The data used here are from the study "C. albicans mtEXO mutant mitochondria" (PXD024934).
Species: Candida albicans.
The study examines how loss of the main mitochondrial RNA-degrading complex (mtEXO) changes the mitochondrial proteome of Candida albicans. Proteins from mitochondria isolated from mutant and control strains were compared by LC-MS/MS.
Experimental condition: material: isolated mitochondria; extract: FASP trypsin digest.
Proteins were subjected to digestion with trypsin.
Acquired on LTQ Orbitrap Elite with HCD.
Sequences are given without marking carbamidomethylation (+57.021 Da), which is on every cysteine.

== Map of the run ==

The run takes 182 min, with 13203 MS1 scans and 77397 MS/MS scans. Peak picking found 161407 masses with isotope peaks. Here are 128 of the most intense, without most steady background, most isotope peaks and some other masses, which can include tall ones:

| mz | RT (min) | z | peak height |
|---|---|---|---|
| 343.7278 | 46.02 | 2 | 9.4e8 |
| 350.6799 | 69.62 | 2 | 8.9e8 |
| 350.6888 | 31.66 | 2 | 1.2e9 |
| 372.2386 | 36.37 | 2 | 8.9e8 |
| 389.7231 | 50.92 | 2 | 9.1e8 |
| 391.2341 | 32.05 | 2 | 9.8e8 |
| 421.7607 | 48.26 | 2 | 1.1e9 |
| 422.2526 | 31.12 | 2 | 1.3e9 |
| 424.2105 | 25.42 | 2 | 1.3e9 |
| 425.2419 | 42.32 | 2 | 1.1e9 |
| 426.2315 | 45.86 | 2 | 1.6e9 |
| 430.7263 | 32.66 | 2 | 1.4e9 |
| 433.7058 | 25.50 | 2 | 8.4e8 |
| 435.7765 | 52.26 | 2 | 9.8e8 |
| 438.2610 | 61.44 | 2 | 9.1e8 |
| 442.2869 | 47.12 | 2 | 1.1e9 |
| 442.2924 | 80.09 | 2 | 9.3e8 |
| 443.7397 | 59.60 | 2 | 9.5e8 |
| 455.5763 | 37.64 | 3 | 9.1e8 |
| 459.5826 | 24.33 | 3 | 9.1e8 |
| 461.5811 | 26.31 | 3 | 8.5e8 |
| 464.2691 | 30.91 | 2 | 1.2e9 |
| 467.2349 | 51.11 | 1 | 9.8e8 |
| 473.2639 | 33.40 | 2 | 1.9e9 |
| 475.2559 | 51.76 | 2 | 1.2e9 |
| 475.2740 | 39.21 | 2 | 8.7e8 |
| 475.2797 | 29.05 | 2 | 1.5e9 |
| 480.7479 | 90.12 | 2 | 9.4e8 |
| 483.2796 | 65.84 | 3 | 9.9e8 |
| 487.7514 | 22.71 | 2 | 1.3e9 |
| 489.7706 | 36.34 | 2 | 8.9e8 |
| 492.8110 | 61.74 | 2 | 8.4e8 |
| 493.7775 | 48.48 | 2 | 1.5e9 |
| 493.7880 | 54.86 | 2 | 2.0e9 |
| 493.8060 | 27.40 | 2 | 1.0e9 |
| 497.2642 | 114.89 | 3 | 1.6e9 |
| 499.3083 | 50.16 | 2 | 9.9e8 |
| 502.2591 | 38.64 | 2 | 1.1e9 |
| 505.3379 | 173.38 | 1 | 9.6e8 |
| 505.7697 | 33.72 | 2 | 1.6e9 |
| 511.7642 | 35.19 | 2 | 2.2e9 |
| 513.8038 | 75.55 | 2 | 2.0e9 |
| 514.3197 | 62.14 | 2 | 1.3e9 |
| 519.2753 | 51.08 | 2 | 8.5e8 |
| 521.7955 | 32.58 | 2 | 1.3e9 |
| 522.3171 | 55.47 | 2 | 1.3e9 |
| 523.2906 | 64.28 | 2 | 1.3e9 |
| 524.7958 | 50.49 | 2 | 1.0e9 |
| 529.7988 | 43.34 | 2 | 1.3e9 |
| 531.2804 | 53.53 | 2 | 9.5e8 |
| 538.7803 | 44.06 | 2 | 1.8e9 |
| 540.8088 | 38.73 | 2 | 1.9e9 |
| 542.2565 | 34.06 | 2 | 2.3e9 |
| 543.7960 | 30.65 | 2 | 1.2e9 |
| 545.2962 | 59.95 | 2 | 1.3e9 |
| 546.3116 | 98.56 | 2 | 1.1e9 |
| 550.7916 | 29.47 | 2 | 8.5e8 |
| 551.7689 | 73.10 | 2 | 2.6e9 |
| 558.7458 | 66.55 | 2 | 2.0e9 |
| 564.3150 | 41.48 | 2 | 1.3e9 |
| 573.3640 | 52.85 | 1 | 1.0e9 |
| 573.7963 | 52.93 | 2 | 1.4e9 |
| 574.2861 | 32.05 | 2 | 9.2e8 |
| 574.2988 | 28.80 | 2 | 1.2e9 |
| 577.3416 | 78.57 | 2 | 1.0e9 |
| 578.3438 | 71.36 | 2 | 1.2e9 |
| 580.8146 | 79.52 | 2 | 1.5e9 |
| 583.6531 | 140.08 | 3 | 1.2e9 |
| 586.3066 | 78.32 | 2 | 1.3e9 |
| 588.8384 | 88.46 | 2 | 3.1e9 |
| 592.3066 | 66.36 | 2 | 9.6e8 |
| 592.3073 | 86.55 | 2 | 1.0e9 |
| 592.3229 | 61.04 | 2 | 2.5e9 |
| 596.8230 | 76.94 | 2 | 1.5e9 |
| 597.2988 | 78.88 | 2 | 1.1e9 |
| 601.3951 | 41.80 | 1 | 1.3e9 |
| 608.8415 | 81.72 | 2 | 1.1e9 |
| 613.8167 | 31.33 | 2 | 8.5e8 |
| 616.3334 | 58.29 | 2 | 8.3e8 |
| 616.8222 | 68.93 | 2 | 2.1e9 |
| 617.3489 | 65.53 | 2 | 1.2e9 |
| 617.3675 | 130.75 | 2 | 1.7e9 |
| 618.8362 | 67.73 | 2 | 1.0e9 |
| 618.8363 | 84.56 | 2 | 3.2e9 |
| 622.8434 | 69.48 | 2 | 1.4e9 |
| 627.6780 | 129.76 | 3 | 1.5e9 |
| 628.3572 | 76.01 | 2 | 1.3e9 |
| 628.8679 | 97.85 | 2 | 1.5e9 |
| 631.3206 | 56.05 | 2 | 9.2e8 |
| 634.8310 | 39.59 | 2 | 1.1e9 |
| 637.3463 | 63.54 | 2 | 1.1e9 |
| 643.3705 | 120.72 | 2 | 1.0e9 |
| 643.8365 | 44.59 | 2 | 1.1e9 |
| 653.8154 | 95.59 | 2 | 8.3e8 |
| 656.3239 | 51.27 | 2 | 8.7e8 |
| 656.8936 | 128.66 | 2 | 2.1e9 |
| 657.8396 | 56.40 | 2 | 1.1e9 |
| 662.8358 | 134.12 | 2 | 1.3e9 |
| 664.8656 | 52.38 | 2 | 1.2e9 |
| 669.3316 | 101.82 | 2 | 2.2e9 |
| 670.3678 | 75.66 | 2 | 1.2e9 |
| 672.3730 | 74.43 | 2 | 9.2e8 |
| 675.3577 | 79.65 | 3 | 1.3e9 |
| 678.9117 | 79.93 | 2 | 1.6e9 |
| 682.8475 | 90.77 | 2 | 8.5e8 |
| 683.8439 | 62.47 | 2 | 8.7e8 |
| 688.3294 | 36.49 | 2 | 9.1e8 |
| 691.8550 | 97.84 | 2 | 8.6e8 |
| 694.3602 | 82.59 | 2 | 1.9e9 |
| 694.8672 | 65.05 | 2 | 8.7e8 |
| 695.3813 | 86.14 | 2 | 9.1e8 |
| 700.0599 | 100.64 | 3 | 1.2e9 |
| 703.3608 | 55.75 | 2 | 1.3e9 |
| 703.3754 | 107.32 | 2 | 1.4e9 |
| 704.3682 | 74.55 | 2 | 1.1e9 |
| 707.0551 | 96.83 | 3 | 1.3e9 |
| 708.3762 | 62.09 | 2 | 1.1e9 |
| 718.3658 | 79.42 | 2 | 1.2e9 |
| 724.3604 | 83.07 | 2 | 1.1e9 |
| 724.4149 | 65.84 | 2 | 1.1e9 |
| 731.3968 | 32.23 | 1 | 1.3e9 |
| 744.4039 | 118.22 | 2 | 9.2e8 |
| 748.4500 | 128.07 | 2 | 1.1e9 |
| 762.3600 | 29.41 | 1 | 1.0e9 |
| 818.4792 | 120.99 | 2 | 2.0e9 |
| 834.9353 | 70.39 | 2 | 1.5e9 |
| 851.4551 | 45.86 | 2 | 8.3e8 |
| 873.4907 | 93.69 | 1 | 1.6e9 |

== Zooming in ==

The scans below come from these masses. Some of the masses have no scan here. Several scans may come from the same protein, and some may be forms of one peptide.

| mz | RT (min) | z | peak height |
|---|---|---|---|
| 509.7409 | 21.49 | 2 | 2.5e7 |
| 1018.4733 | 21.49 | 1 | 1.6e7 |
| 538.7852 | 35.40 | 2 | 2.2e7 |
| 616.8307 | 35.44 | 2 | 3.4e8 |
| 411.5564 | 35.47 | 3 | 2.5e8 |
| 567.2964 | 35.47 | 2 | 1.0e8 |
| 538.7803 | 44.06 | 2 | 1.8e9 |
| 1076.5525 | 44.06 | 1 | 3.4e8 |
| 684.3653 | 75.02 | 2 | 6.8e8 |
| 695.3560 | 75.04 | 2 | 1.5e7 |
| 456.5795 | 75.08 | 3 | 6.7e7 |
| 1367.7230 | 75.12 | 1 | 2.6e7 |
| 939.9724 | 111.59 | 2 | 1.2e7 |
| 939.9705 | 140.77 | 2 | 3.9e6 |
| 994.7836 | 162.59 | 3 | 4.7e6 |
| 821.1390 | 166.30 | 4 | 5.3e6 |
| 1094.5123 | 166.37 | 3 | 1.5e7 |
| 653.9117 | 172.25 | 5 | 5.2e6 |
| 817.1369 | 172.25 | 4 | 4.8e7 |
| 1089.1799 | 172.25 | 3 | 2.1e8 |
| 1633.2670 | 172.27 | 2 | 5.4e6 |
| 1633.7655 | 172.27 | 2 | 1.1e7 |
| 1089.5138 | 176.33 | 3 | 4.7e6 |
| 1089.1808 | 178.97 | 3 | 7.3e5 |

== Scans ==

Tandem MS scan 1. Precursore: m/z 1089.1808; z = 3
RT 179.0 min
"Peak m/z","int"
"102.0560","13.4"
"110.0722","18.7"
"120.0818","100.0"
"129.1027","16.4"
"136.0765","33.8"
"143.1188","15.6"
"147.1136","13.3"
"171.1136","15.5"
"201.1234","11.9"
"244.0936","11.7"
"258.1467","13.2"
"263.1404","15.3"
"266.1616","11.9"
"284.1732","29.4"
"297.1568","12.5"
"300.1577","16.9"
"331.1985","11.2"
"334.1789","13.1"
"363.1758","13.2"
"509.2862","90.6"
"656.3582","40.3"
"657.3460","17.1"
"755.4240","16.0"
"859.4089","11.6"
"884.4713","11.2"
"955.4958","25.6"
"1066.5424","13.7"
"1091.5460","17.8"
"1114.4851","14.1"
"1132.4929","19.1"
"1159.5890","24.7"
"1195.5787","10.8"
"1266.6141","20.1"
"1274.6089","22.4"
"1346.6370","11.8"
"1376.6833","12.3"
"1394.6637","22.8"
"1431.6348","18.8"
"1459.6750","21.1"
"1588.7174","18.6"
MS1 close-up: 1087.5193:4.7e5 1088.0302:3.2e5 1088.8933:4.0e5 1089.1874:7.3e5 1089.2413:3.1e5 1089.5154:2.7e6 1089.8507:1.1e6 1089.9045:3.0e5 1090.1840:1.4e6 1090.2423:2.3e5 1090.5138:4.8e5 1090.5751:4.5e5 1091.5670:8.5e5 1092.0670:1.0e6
Peptide call: LGLSGGGDMAGSEIADFVENADGFAEVFPQHK
P(correct): 90%
Not ruled out: none
Protein: a variant or close relative of Plasma membrane ATPase 1 (PMA1, P28877)
Explained peaks: Imm-E at 102.06 | Imm-H at 110.07 | Imm-F at 120.08 | y1-H2O at 129.10 | a2 at 143.12 | y1 at 147.11 | b2 at 171.11 | int. LS at 201.12 | int. EN at 244.09 | int. GLS at 258.15 | y2-H2O at 266.16 | y2 at 284.17 | int. IAD at 300.16 | y4 at 509.29 | y5 at 656.36 | y6 at 755.42 | b10 at 859.41 | y7 at 884.47 | y8 at 955.50 | b13-H2O at 1114.49 | b13 at 1132.49 | y10 at 1159.59 | y11 at 1274.61 | b16 at 1431.63 | y13 at 1459.68 | y14 at 1588.72

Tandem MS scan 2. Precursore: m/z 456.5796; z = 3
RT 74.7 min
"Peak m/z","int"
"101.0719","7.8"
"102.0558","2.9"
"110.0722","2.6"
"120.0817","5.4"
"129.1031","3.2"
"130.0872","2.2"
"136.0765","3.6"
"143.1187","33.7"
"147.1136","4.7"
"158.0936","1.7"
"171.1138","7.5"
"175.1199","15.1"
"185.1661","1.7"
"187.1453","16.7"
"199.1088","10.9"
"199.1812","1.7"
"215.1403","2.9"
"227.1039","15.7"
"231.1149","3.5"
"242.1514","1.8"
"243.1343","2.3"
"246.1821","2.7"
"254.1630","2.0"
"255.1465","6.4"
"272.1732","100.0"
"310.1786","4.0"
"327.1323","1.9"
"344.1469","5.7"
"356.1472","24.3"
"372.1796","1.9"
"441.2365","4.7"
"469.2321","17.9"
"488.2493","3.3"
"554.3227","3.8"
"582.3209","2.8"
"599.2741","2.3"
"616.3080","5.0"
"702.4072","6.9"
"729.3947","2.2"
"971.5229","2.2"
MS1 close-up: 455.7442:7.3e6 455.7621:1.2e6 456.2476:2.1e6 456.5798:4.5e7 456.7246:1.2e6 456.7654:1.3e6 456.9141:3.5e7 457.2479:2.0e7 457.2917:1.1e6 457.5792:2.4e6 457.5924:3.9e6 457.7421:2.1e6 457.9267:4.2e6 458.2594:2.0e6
Peptide call: AVPEELLQTDPR
P(correct): 99%
Not ruled out: none
Protein: Plasma membrane ATPase 1 (PMA1, P28877)
Explained peaks: Imm-Q at 101.07 | Imm-E at 102.06 | a2 at 143.12 | y1-NH3 at 158.09 | b2 at 171.11 | y1 at 175.12 | int. PE-CO at 199.11 | int. EL-CO at 215.14 | int. PE at 227.10 | int. LQ at 242.15 | int. EL at 243.13 | y2-H2O at 254.16 | y2-NH3 at 255.15 | y2 at 272.17 | int. PEE at 356.15 | int. EEL at 372.18 | int. PEEL at 469.23 | y4 at 488.25 | int. PEELL at 582.32 | y5 at 616.31 | y6 at 729.39 | y8 at 971.52

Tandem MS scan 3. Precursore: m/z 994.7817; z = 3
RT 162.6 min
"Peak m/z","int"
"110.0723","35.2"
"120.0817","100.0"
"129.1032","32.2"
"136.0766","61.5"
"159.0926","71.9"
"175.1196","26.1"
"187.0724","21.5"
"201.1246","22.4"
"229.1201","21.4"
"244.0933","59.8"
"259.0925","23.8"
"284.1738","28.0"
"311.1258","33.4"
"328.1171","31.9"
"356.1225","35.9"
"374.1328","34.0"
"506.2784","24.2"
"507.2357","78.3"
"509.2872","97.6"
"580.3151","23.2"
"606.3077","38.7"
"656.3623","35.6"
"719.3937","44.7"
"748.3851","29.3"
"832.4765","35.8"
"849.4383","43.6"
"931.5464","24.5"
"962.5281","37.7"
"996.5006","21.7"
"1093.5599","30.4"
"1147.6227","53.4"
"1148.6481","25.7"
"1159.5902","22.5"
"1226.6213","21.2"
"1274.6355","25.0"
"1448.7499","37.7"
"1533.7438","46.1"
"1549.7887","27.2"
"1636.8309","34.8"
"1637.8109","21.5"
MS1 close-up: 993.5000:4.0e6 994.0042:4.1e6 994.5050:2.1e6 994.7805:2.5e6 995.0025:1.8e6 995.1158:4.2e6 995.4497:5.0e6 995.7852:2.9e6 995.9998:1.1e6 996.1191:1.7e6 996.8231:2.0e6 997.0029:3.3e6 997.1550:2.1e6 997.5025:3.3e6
Compared with scan 1, the neutral mass is about 283.20 Da lighter. Recurring here: scan 1's y2, y4, y5, y10 and y11.
Peptide call: SGGGDMAGSEIADFVENADGFAEVFPQHK
P(correct): 60%
Not ruled out: none
Protein: a variant or close relative of Plasma membrane ATPase 1 (PMA1, P28877), if the peptide is right
Explained peaks: Imm-H at 110.07 | Imm-F at 120.08 | y1-H2O at 129.10 | int. ADG at 244.09 | y2 at 284.17 | b5-H2O at 356.12 | b5 at 374.13 | y4 at 509.29 | y5 at 656.36 | y10 at 1159.59 | y11 at 1274.64

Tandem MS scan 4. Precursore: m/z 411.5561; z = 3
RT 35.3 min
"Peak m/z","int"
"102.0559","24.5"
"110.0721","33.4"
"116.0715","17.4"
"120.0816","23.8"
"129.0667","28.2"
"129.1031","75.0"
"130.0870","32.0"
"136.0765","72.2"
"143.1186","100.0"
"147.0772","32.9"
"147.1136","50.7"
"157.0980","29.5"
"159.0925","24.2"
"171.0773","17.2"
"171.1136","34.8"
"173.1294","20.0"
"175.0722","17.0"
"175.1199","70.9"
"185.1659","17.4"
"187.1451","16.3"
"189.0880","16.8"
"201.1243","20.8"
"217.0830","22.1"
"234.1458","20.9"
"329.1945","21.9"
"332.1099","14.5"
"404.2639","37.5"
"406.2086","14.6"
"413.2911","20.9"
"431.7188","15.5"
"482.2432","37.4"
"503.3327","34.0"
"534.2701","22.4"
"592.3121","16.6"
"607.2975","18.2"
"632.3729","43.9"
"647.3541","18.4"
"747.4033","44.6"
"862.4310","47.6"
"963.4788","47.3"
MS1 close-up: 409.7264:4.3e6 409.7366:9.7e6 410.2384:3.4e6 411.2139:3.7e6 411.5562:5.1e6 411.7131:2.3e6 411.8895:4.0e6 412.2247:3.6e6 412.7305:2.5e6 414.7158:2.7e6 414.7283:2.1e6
Peptide call: VGLTDDEVTKR
P(correct): 99%
Not ruled out: none
Protein: Plasma membrane ATPase 1 (PMA1, P28877)
Explained peaks: Imm-E at 102.06 | a2 at 129.10 | b2 at 157.10 | y1 at 175.12 | int. TDD at 332.11 | y3 at 404.26 | y7++ at 431.72 | y8++ at 482.24 | y4 at 503.33 | y5 at 632.37 | y6 at 747.40 | y7 at 862.43 | y8 at 963.48

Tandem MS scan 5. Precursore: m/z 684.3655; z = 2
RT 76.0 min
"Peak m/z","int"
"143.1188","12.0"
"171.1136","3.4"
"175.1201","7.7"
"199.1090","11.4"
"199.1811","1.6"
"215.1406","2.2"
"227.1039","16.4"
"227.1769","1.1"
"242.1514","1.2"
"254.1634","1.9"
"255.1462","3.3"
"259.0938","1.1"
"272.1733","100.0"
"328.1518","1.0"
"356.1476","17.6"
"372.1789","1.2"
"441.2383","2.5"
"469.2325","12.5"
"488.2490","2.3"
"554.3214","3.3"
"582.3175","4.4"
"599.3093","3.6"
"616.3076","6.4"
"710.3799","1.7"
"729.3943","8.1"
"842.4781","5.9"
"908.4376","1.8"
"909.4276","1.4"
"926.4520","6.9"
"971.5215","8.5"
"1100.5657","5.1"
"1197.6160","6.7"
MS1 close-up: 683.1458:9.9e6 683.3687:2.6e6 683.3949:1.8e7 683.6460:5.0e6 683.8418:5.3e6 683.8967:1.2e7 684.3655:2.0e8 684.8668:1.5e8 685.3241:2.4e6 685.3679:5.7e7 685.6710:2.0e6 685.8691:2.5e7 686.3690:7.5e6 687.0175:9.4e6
The same neutral mass as scan 2, at another charge. Shared peaks include scan 2's b2, y1, y2, y4, y5, y6 and y8.
Peptide call: AVPEELLQTDPR
P(correct): 99%
Not ruled out: none
Protein: Plasma membrane ATPase 1 (PMA1, P28877)
Explained peaks: a2 at 143.12 | b2 at 171.11 | y1 at 175.12 | int. PE-CO at 199.11 | int. LL-CO at 199.18 | int. PE at 227.10 | int. LL at 227.18 | int. LQ at 242.15 | y2-H2O at 254.16 | y2-NH3 at 255.15 | int. EE at 259.09 | y2 at 272.17 | int. PEE at 356.15 | int. EEL at 372.18 | int. PEEL at 469.23 | y4 at 488.25 | int. PEELL at 582.32 | y10++ at 599.31 | y5 at 616.31 | int. PEELLQ at 710.38 | y6 at 729.39 | y7 at 842.48 | y8 at 971.52 | y9 at 1100.57 | y10 at 1197.62

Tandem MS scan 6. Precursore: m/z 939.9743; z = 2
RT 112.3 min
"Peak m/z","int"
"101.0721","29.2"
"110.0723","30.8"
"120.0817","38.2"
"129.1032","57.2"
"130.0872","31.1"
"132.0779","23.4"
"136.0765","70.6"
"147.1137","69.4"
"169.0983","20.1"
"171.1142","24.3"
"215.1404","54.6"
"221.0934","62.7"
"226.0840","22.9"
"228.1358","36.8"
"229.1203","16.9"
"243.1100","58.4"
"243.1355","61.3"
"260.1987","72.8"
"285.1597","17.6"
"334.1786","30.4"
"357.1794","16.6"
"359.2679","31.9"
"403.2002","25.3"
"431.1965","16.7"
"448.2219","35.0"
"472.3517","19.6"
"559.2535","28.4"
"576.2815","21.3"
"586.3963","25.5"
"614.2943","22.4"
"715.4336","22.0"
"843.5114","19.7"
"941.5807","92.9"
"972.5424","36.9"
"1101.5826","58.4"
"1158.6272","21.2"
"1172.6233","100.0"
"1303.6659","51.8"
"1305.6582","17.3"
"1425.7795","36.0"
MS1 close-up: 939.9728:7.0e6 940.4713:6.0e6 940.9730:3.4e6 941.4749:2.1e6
Peptide call: YGLNQMAEEQENLVLK
P(correct): 99%
Not ruled out: none
Protein: Plasma membrane ATPase 1 (PMA1, P28877)
Explained peaks: Imm-Q at 101.07 | y1-H2O at 129.10 | y1-NH3 at 130.09 | Imm-Y at 136.08 | y1 at 147.11 | int. GL at 171.11 | b2 at 221.09 | int. LN at 228.14 | int. NQ at 243.11 | y2 at 260.20 | int. GLN at 285.16 | b3 at 334.18 | int. ENL at 357.18 | y3 at 359.27 | b4-NH3 at 431.20 | b4 at 448.22 | y4 at 472.35 | b5-NH3 at 559.25 | b5 at 576.28 | y5 at 586.40 | y6 at 715.43 | y8 at 972.54 | y9 at 1101.58 | y10 at 1172.62 | y11 at 1303.67

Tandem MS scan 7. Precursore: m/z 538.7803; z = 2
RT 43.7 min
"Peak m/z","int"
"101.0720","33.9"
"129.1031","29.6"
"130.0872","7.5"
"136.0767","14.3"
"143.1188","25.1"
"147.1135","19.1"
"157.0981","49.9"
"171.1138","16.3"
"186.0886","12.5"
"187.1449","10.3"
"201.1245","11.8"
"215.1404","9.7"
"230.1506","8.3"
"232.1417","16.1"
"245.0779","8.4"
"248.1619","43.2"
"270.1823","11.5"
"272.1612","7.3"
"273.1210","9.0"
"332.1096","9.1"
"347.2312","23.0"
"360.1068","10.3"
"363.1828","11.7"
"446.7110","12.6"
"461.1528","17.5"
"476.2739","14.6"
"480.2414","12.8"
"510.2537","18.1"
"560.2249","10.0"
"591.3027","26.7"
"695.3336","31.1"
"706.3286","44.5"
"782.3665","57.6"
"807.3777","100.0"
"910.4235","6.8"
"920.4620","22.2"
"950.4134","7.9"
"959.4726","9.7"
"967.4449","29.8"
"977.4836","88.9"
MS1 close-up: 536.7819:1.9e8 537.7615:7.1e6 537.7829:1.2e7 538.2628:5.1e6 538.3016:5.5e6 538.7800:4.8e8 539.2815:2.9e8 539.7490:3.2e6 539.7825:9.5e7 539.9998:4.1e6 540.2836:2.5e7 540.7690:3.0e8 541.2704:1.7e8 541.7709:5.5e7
Relative to scan 4, this peptide measures about 156.10 Da lighter. Recurring here: that scan's b2. Shifted by that mass: that scan's y3 to 248.16 (y2 here), y4 to 347.23 (y3 here), y5 to 476.27 (y4 here), y6 to 591.30 (y5 here), y7 to 706.33 (y6 here).
Peptide call: VGLTDDEVTK
P(correct): 99%
Not ruled out: none
Protein: Plasma membrane ATPase 1 (PMA1, P28877)
Explained peaks: a2 at 129.10 | y1-NH3 at 130.09 | int. GL-CO at 143.12 | y1 at 147.11 | b2 at 157.10 | int. GL at 171.11 | int. LT-CO at 187.14 | int. VT at 201.12 | int. LT at 215.14 | y2-H2O at 230.15 | int. DE at 245.08 | y2 at 248.16 | b3 at 270.18 | int. GLT at 272.16 | int. TDD at 332.11 | y3 at 347.23 | int. DDE at 360.11 | int. TDDE at 461.15 | y4 at 476.27 | y9-H2O++ at 480.24 | y5 at 591.30 | y6 at 706.33 | y7 at 807.38 | y8 at 920.46 | y9-H2O at 959.47 | y9 at 977.48

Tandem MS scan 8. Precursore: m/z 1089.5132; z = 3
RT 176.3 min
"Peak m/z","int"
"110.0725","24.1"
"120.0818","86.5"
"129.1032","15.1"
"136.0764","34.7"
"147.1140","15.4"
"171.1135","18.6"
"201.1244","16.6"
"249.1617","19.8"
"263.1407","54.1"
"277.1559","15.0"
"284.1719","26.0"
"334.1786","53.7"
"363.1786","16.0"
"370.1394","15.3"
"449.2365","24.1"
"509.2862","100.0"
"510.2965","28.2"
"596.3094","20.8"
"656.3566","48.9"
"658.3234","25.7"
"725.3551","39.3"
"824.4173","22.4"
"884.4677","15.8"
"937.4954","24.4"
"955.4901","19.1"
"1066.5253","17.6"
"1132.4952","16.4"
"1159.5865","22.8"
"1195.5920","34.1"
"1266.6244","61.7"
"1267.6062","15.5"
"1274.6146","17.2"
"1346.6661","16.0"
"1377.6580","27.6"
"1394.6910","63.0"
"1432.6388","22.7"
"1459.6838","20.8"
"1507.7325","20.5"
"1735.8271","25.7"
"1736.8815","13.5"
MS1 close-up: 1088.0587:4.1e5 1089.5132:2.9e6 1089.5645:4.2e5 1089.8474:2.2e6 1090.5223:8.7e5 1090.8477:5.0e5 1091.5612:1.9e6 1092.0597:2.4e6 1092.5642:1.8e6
Peptide call: LGLSGGGDMAGSEIADFVENADGFAEVFPQHK selected as M+1
P(correct): 85%
Not ruled out: none
Protein: a variant or close relative of Plasma membrane ATPase 1 (PMA1, P28877)
Explained peaks: Imm-H at 110.07 | Imm-F at 120.08 | y1-H2O at 129.10 | y1 at 147.11 | b2 at 171.11 | y2 at 284.17 | int. PQH at 363.18 | y4 at 509.29 | y5 at 656.36 | y7 at 884.47 | y8-H2O at 937.50 | y8 at 955.49 | b13 at 1132.50 | y10 at 1159.59 | y11 at 1274.61 | y13 at 1459.68

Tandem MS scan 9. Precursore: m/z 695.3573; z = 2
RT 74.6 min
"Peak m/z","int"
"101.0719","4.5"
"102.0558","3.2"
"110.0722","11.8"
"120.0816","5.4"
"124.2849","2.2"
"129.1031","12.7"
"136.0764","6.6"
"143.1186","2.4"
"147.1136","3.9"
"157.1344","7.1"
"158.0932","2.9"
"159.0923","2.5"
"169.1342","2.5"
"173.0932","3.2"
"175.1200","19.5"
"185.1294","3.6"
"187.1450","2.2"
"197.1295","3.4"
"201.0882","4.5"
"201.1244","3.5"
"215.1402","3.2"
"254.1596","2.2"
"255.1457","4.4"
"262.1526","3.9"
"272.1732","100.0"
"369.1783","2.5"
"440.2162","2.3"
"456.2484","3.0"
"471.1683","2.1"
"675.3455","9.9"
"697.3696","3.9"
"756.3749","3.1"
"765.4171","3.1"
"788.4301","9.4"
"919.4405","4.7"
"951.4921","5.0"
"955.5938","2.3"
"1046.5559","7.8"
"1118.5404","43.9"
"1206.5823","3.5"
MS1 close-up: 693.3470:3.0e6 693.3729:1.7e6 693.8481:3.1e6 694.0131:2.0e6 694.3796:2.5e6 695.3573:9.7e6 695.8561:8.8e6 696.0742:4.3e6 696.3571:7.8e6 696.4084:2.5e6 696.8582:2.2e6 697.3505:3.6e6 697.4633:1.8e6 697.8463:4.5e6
Peptide call: no confident match

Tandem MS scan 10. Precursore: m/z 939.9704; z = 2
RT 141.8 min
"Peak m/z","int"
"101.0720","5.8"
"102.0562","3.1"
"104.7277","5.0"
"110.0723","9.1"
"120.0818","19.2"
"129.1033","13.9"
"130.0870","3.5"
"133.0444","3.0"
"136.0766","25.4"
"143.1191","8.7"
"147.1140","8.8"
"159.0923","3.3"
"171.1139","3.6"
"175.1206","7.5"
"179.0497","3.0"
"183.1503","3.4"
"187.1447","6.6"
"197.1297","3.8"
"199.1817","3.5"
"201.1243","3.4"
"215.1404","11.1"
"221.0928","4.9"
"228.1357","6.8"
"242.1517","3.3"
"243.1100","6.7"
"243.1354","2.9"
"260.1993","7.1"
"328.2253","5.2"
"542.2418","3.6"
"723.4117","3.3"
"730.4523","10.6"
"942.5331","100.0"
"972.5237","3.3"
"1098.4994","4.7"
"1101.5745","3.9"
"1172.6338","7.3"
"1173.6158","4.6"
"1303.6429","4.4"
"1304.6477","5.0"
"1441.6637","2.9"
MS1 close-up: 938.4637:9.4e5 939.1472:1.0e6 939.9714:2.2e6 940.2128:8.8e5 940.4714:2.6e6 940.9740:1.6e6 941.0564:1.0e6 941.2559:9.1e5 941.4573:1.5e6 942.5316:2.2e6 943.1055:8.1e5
The same precursor as scan 6, but 29 min later. The peaks in common include scan 6's b2, y1, y2, y8, y9, y10 and y11.
Peptide call: YGLNQMAEEQENLVLK
P(correct): 90%
Not ruled out: none
Protein: Plasma membrane ATPase 1 (PMA1, P28877)
Explained peaks: Imm-Q at 101.07 | Imm-E at 102.06 | y1-H2O at 129.10 | y1-NH3 at 130.09 | Imm-Y at 136.08 | y1 at 147.11 | b2 at 221.09 | y2 at 260.20 | y8 at 972.52 | y9 at 1101.57 | y10 at 1172.63 | y11 at 1303.64 | y11 13C at 1304.65

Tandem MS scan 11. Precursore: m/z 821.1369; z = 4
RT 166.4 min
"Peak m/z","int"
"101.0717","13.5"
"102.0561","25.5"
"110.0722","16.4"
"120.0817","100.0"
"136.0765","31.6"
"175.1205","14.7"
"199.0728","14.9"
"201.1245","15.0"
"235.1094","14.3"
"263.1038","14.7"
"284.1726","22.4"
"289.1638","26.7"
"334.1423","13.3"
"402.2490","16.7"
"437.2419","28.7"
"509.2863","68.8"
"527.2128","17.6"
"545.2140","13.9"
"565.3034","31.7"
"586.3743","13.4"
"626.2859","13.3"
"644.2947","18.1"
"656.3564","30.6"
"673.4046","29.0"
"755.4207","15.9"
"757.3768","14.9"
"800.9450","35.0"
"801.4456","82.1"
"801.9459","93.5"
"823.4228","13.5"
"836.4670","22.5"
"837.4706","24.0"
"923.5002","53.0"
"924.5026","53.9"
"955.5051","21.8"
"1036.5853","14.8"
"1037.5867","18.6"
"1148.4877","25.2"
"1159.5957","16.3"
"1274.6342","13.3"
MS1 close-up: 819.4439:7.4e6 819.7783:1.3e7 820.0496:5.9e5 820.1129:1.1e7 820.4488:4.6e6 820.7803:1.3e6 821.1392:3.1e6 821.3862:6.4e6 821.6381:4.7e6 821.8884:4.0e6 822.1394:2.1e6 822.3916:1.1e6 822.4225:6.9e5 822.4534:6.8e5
Relative to scan 1, the neutral mass is about 16.00 Da heavier. Shared peaks include scan 1's y2, y4, y5, y6, y8, y10 and y11. Moved by the same mass: scan 1's b13 to 1148.49.
Peptide call: LGLSGGGDM(+15.99)AGSEIADFVENADGFAEVFPQHK
P(correct): 90%
Not ruled out: none
Protein: a variant or close relative of Plasma membrane ATPase 1 (PMA1, P28877)
Explained peaks: Imm-Q at 101.07 | Imm-E at 102.06 | Imm-H at 110.07 | Imm-F at 120.08 | y2 at 284.17 | int. ADF at 334.14 | y4 at 509.29 | y5 at 656.36 | y6 at 755.42 | y8 at 955.51 | b13 at 1148.49 | y10 at 1159.60 | y11 at 1274.63

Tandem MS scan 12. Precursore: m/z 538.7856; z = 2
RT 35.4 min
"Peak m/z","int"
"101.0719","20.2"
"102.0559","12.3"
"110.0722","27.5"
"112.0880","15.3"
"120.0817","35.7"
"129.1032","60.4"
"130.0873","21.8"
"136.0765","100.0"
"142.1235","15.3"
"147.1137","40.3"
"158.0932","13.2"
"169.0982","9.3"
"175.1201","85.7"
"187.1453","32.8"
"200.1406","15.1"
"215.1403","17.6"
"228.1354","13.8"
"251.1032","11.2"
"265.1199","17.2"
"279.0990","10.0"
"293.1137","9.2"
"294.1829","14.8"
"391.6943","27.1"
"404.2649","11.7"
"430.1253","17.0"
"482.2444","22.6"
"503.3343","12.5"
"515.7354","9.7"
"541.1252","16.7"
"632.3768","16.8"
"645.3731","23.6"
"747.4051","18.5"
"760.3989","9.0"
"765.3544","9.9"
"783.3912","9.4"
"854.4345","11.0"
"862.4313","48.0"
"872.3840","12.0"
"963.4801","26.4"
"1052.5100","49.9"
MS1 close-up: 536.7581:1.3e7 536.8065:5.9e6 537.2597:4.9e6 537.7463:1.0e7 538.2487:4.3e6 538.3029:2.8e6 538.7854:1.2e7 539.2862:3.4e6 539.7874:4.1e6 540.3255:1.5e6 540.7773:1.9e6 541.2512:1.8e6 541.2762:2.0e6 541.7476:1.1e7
Against scan 4, the neutral mass is about 156.09 Da lighter. The peaks in common include scan 4's y1, y3, y4, y5, y6, y7, y8 and y8++.
Peptide call: LTDDEVTKR
P(correct): 99%
Not ruled out: none
Protein: Plasma membrane ATPase 1 (PMA1, P28877)
Explained peaks: Imm-E at 102.06 | Imm-R-NH3 at 112.09 | y1-NH3 at 158.09 | y1 at 175.12 | a2 at 187.15 | b2 at 215.14 | y3 at 404.26 | y8++ at 482.24 | y4 at 503.33 | y5 at 632.38 | y6 at 747.41 | y7 at 862.43 | y8 at 963.48

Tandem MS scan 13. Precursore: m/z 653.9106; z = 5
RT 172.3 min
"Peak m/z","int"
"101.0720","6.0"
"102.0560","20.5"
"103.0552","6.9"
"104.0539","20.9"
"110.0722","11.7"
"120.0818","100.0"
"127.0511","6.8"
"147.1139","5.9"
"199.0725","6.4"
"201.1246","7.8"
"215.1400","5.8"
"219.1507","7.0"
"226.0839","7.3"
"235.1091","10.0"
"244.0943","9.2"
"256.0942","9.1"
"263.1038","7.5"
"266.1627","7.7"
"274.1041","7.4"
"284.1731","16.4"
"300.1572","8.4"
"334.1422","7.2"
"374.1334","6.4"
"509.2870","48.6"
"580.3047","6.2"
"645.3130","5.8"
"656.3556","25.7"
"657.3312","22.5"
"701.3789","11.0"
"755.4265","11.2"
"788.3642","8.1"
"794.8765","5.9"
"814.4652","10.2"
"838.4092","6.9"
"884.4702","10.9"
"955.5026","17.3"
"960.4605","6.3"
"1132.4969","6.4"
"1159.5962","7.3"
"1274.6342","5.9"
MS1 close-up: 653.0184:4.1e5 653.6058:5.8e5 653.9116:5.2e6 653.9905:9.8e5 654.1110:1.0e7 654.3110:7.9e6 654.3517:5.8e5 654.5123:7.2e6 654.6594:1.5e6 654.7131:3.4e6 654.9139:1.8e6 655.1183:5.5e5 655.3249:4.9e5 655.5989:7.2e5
Same neutral mass as scan 1, at another charge, but 7 min earlier. The peaks in common include that scan's y2, y4, y5, y6, y7, y8, y10 and y11.
Peptide call: LGLSGGGDMAGSEIADFVENADGFAEVFPQHK
P(correct): 90%
Not ruled out: none
Protein: a variant or close relative of Plasma membrane ATPase 1 (PMA1, P28877)
Explained peaks: Imm-Q at 101.07 | Imm-E at 102.06 | Imm-M at 104.05 | Imm-H at 110.07 | Imm-F at 120.08 | y1 at 147.11 | int. LS at 201.12 | int. EN-H2O at 226.08 | int. DF-CO at 235.11 | int. EN at 244.09 | int. GSE-H2O at 256.09 | int. DF at 263.10 | y2-H2O at 266.16 | int. GSE at 274.10 | y2 at 284.17 | int. IAD at 300.16 | int. ADF at 334.14 | y4 at 509.29 | y10++ at 580.30 | y5 at 656.36 | b8 at 657.33 | y6 at 755.43 | b9 at 788.36 | y14++ at 794.88 | y7 at 884.47 | y8 at 955.50 | b13 at 1132.50 | y10 at 1159.60 | y11 at 1274.63

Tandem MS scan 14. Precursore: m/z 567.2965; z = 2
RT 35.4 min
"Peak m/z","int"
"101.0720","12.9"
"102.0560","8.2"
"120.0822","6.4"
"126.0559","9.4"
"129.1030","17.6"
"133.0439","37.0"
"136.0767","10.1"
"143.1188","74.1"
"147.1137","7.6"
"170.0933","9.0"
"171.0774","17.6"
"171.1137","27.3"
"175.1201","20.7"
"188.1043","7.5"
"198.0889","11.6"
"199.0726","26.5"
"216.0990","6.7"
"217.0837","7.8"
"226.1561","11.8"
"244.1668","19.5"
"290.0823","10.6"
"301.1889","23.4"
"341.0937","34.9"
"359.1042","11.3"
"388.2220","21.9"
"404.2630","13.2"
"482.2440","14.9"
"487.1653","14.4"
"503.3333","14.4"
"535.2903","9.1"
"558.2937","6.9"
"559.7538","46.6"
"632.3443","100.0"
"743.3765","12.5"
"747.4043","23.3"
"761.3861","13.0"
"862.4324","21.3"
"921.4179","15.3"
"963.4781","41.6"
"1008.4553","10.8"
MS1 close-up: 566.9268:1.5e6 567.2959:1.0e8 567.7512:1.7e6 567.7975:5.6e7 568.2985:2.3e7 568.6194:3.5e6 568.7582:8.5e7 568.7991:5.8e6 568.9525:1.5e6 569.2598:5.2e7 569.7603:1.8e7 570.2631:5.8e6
Against scan 12, this peptide measures about 57.02 Da heavier. The peaks in common include scan 12's y1, y3, y4, y6, y7, y8 and y8++.
Peptide call: GLTDDEVTKR
P(correct): 99%
Not ruled out: none
Protein: Plasma membrane ATPase 1 (PMA1, P28877)
Explained peaks: Imm-E at 102.06 | a2 at 143.12 | b2 at 171.11 | y1 at 175.12 | a3 at 244.17 | y3 at 404.26 | y8++ at 482.24 | y4 at 503.33 | p-H2O++ at 558.29 | y6 at 747.40 | y7 at 862.43 | y8 at 963.48

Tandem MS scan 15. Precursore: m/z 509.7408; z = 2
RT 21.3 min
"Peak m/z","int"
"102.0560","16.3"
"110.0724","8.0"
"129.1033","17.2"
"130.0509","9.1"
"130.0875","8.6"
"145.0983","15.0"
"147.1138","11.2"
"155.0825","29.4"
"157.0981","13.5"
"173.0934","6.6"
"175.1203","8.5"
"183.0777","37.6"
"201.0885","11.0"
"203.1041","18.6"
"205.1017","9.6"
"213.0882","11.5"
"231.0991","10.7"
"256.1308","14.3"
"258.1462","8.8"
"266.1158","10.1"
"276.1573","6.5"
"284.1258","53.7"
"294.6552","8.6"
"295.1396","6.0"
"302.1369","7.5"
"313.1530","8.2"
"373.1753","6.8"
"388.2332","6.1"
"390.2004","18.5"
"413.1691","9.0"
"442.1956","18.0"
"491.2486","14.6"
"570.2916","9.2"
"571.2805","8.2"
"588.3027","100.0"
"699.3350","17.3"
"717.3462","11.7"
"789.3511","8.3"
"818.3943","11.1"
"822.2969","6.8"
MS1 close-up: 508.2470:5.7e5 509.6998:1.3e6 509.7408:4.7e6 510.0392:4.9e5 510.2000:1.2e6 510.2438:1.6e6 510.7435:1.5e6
Peptide call: (+42.01)-SATEPTNEK
P(correct): 99%
Not ruled out: none
Protein: Plasma membrane ATPase 1 (PMA1, P28877)
Explained peaks: a1 at 102.06 | y1-H2O at 129.10 | b1 at 130.05 | y1-NH3 at 130.09 | y1 at 147.11 | a2 at 173.09 | b2-H2O at 183.08 | b2 at 201.09 | int. TE-CO at 203.10 | int. TE-H2O at 213.09 | int. TE at 231.10 | y2-H2O at 258.15 | y2 at 276.16 | b3-H2O at 284.13 | y5++ at 294.66 | int. PTN-H2O at 295.14 | b3 at 302.14 | int. PTN at 313.15 | y3-NH3 at 373.18 | y3 at 390.20 | b4-H2O at 413.17 | int. EPTN at 442.20 | y4 at 491.25 | y5-H2O at 570.29 | y5-NH3 at 571.28 | y5 at 588.30 | y6-H2O at 699.34 | y6 at 717.35 | y7 at 818.39

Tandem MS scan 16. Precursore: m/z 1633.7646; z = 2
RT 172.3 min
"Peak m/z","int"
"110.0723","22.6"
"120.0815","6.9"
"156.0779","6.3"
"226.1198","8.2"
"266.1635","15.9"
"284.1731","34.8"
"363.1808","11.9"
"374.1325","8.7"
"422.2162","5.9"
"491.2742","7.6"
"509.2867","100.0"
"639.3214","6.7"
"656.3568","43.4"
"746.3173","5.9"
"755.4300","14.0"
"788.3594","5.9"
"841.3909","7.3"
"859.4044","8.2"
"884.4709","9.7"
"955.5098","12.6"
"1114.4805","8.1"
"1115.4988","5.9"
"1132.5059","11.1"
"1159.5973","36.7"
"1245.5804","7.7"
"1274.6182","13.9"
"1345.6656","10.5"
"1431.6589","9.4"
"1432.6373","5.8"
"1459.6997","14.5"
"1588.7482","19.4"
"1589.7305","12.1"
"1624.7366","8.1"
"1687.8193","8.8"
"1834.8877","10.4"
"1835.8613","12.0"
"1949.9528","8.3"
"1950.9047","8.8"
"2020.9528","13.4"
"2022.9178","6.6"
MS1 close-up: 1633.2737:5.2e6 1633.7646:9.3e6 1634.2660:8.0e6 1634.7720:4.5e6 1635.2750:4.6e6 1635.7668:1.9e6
Peptide call: LGLSGGGDMAGSEIADFVENADGFAEVFPQHK selected as M+1
P(correct): 99%
Not ruled out: none
Protein: a variant or close relative of Plasma membrane ATPase 1 (PMA1, P28877)
Explained peaks: Imm-H at 110.07 | Imm-F at 120.08 | int. PQ at 226.12 | y2-H2O at 266.16 | y2 at 284.17 | int. PQH at 363.18 | y4-H2O at 491.27 | y4 at 509.29 | b8-H2O at 639.32 | y5 at 656.36 | y6 at 755.43 | b9 at 788.36 | b10-H2O at 841.39 | b10 at 859.40 | y7 at 884.47 | y8 at 955.51 | b13-H2O at 1114.48 | b13 at 1132.51 | y10 at 1159.60 | b14 at 1245.58 | y11 at 1274.62 | y12 at 1345.67 | b16 at 1431.66 | y13 at 1459.70 | y14 at 1588.75 | p-NH3++ at 1624.74 | y15 at 1687.82 | y16 at 1834.89 | y18 at 2020.95

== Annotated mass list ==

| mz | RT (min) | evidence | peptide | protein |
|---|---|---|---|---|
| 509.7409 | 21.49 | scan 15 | (+42.01)-SATEPTNEK | PMA1 |
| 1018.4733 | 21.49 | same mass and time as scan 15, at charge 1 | (+42.01)-SATEPTNEK | PMA1 |
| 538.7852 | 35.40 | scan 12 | LTDDEVTKR | PMA1 |
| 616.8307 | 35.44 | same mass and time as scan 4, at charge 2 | VGLTDDEVTKR | PMA1 |
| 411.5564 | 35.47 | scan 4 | VGLTDDEVTKR | PMA1 |
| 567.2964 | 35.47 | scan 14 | GLTDDEVTKR | PMA1 |
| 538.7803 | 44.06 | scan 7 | VGLTDDEVTK | PMA1 |
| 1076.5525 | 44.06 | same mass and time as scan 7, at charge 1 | VGLTDDEVTK | PMA1 |
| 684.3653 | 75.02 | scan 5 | AVPEELLQTDPR | PMA1 |
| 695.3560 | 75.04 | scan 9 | no label | - |
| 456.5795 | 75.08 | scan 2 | AVPEELLQTDPR | PMA1 |
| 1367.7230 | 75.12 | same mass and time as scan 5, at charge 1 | AVPEELLQTDPR | PMA1 |
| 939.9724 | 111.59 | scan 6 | YGLNQMAEEQENLVLK | PMA1 |
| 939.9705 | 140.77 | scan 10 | YGLNQMAEEQENLVLK | PMA1 |
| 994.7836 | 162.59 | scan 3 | SGGGDMAGSEIADFVENADGFAEVFPQHK (uncertain) | a variant or close relative of PMA1, if the peptide is right |
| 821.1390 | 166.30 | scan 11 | LGLSGGGDM(+15.99)AGSEIADFVENADGFAEVFPQHK | a variant or close relative of PMA1 |
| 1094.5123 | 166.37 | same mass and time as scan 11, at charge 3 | LGLSGGGDM(+15.99)AGSEIADFVENADGFAEVFPQHK | a variant or close relative of PMA1 |
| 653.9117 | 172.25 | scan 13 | LGLSGGGDMAGSEIADFVENADGFAEVFPQHK | a variant or close relative of PMA1 |
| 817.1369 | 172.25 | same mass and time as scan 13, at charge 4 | LGLSGGGDMAGSEIADFVENADGFAEVFPQHK | a variant or close relative of PMA1 |
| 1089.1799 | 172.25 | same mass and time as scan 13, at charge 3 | LGLSGGGDMAGSEIADFVENADGFAEVFPQHK | a variant or close relative of PMA1 |
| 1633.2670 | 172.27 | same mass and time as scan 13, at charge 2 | LGLSGGGDMAGSEIADFVENADGFAEVFPQHK | a variant or close relative of PMA1 |
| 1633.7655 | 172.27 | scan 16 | LGLSGGGDMAGSEIADFVENADGFAEVFPQHK selected as M+1 | a variant or close relative of PMA1 |
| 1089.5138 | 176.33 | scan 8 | LGLSGGGDMAGSEIADFVENADGFAEVFPQHK selected as M+1 | a variant or close relative of PMA1 |
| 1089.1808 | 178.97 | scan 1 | LGLSGGGDMAGSEIADFVENADGFAEVFPQHK | a variant or close relative of PMA1 |

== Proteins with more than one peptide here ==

- Scans 1, 2, 4, 5, 6, 7, 8, 10, 11, 12, 13, 14, 15 and 16: 8 peptides of Plasma membrane ATPase 1 (PMA1, P28877) or of its close relatives. Scan 3 may belong here too.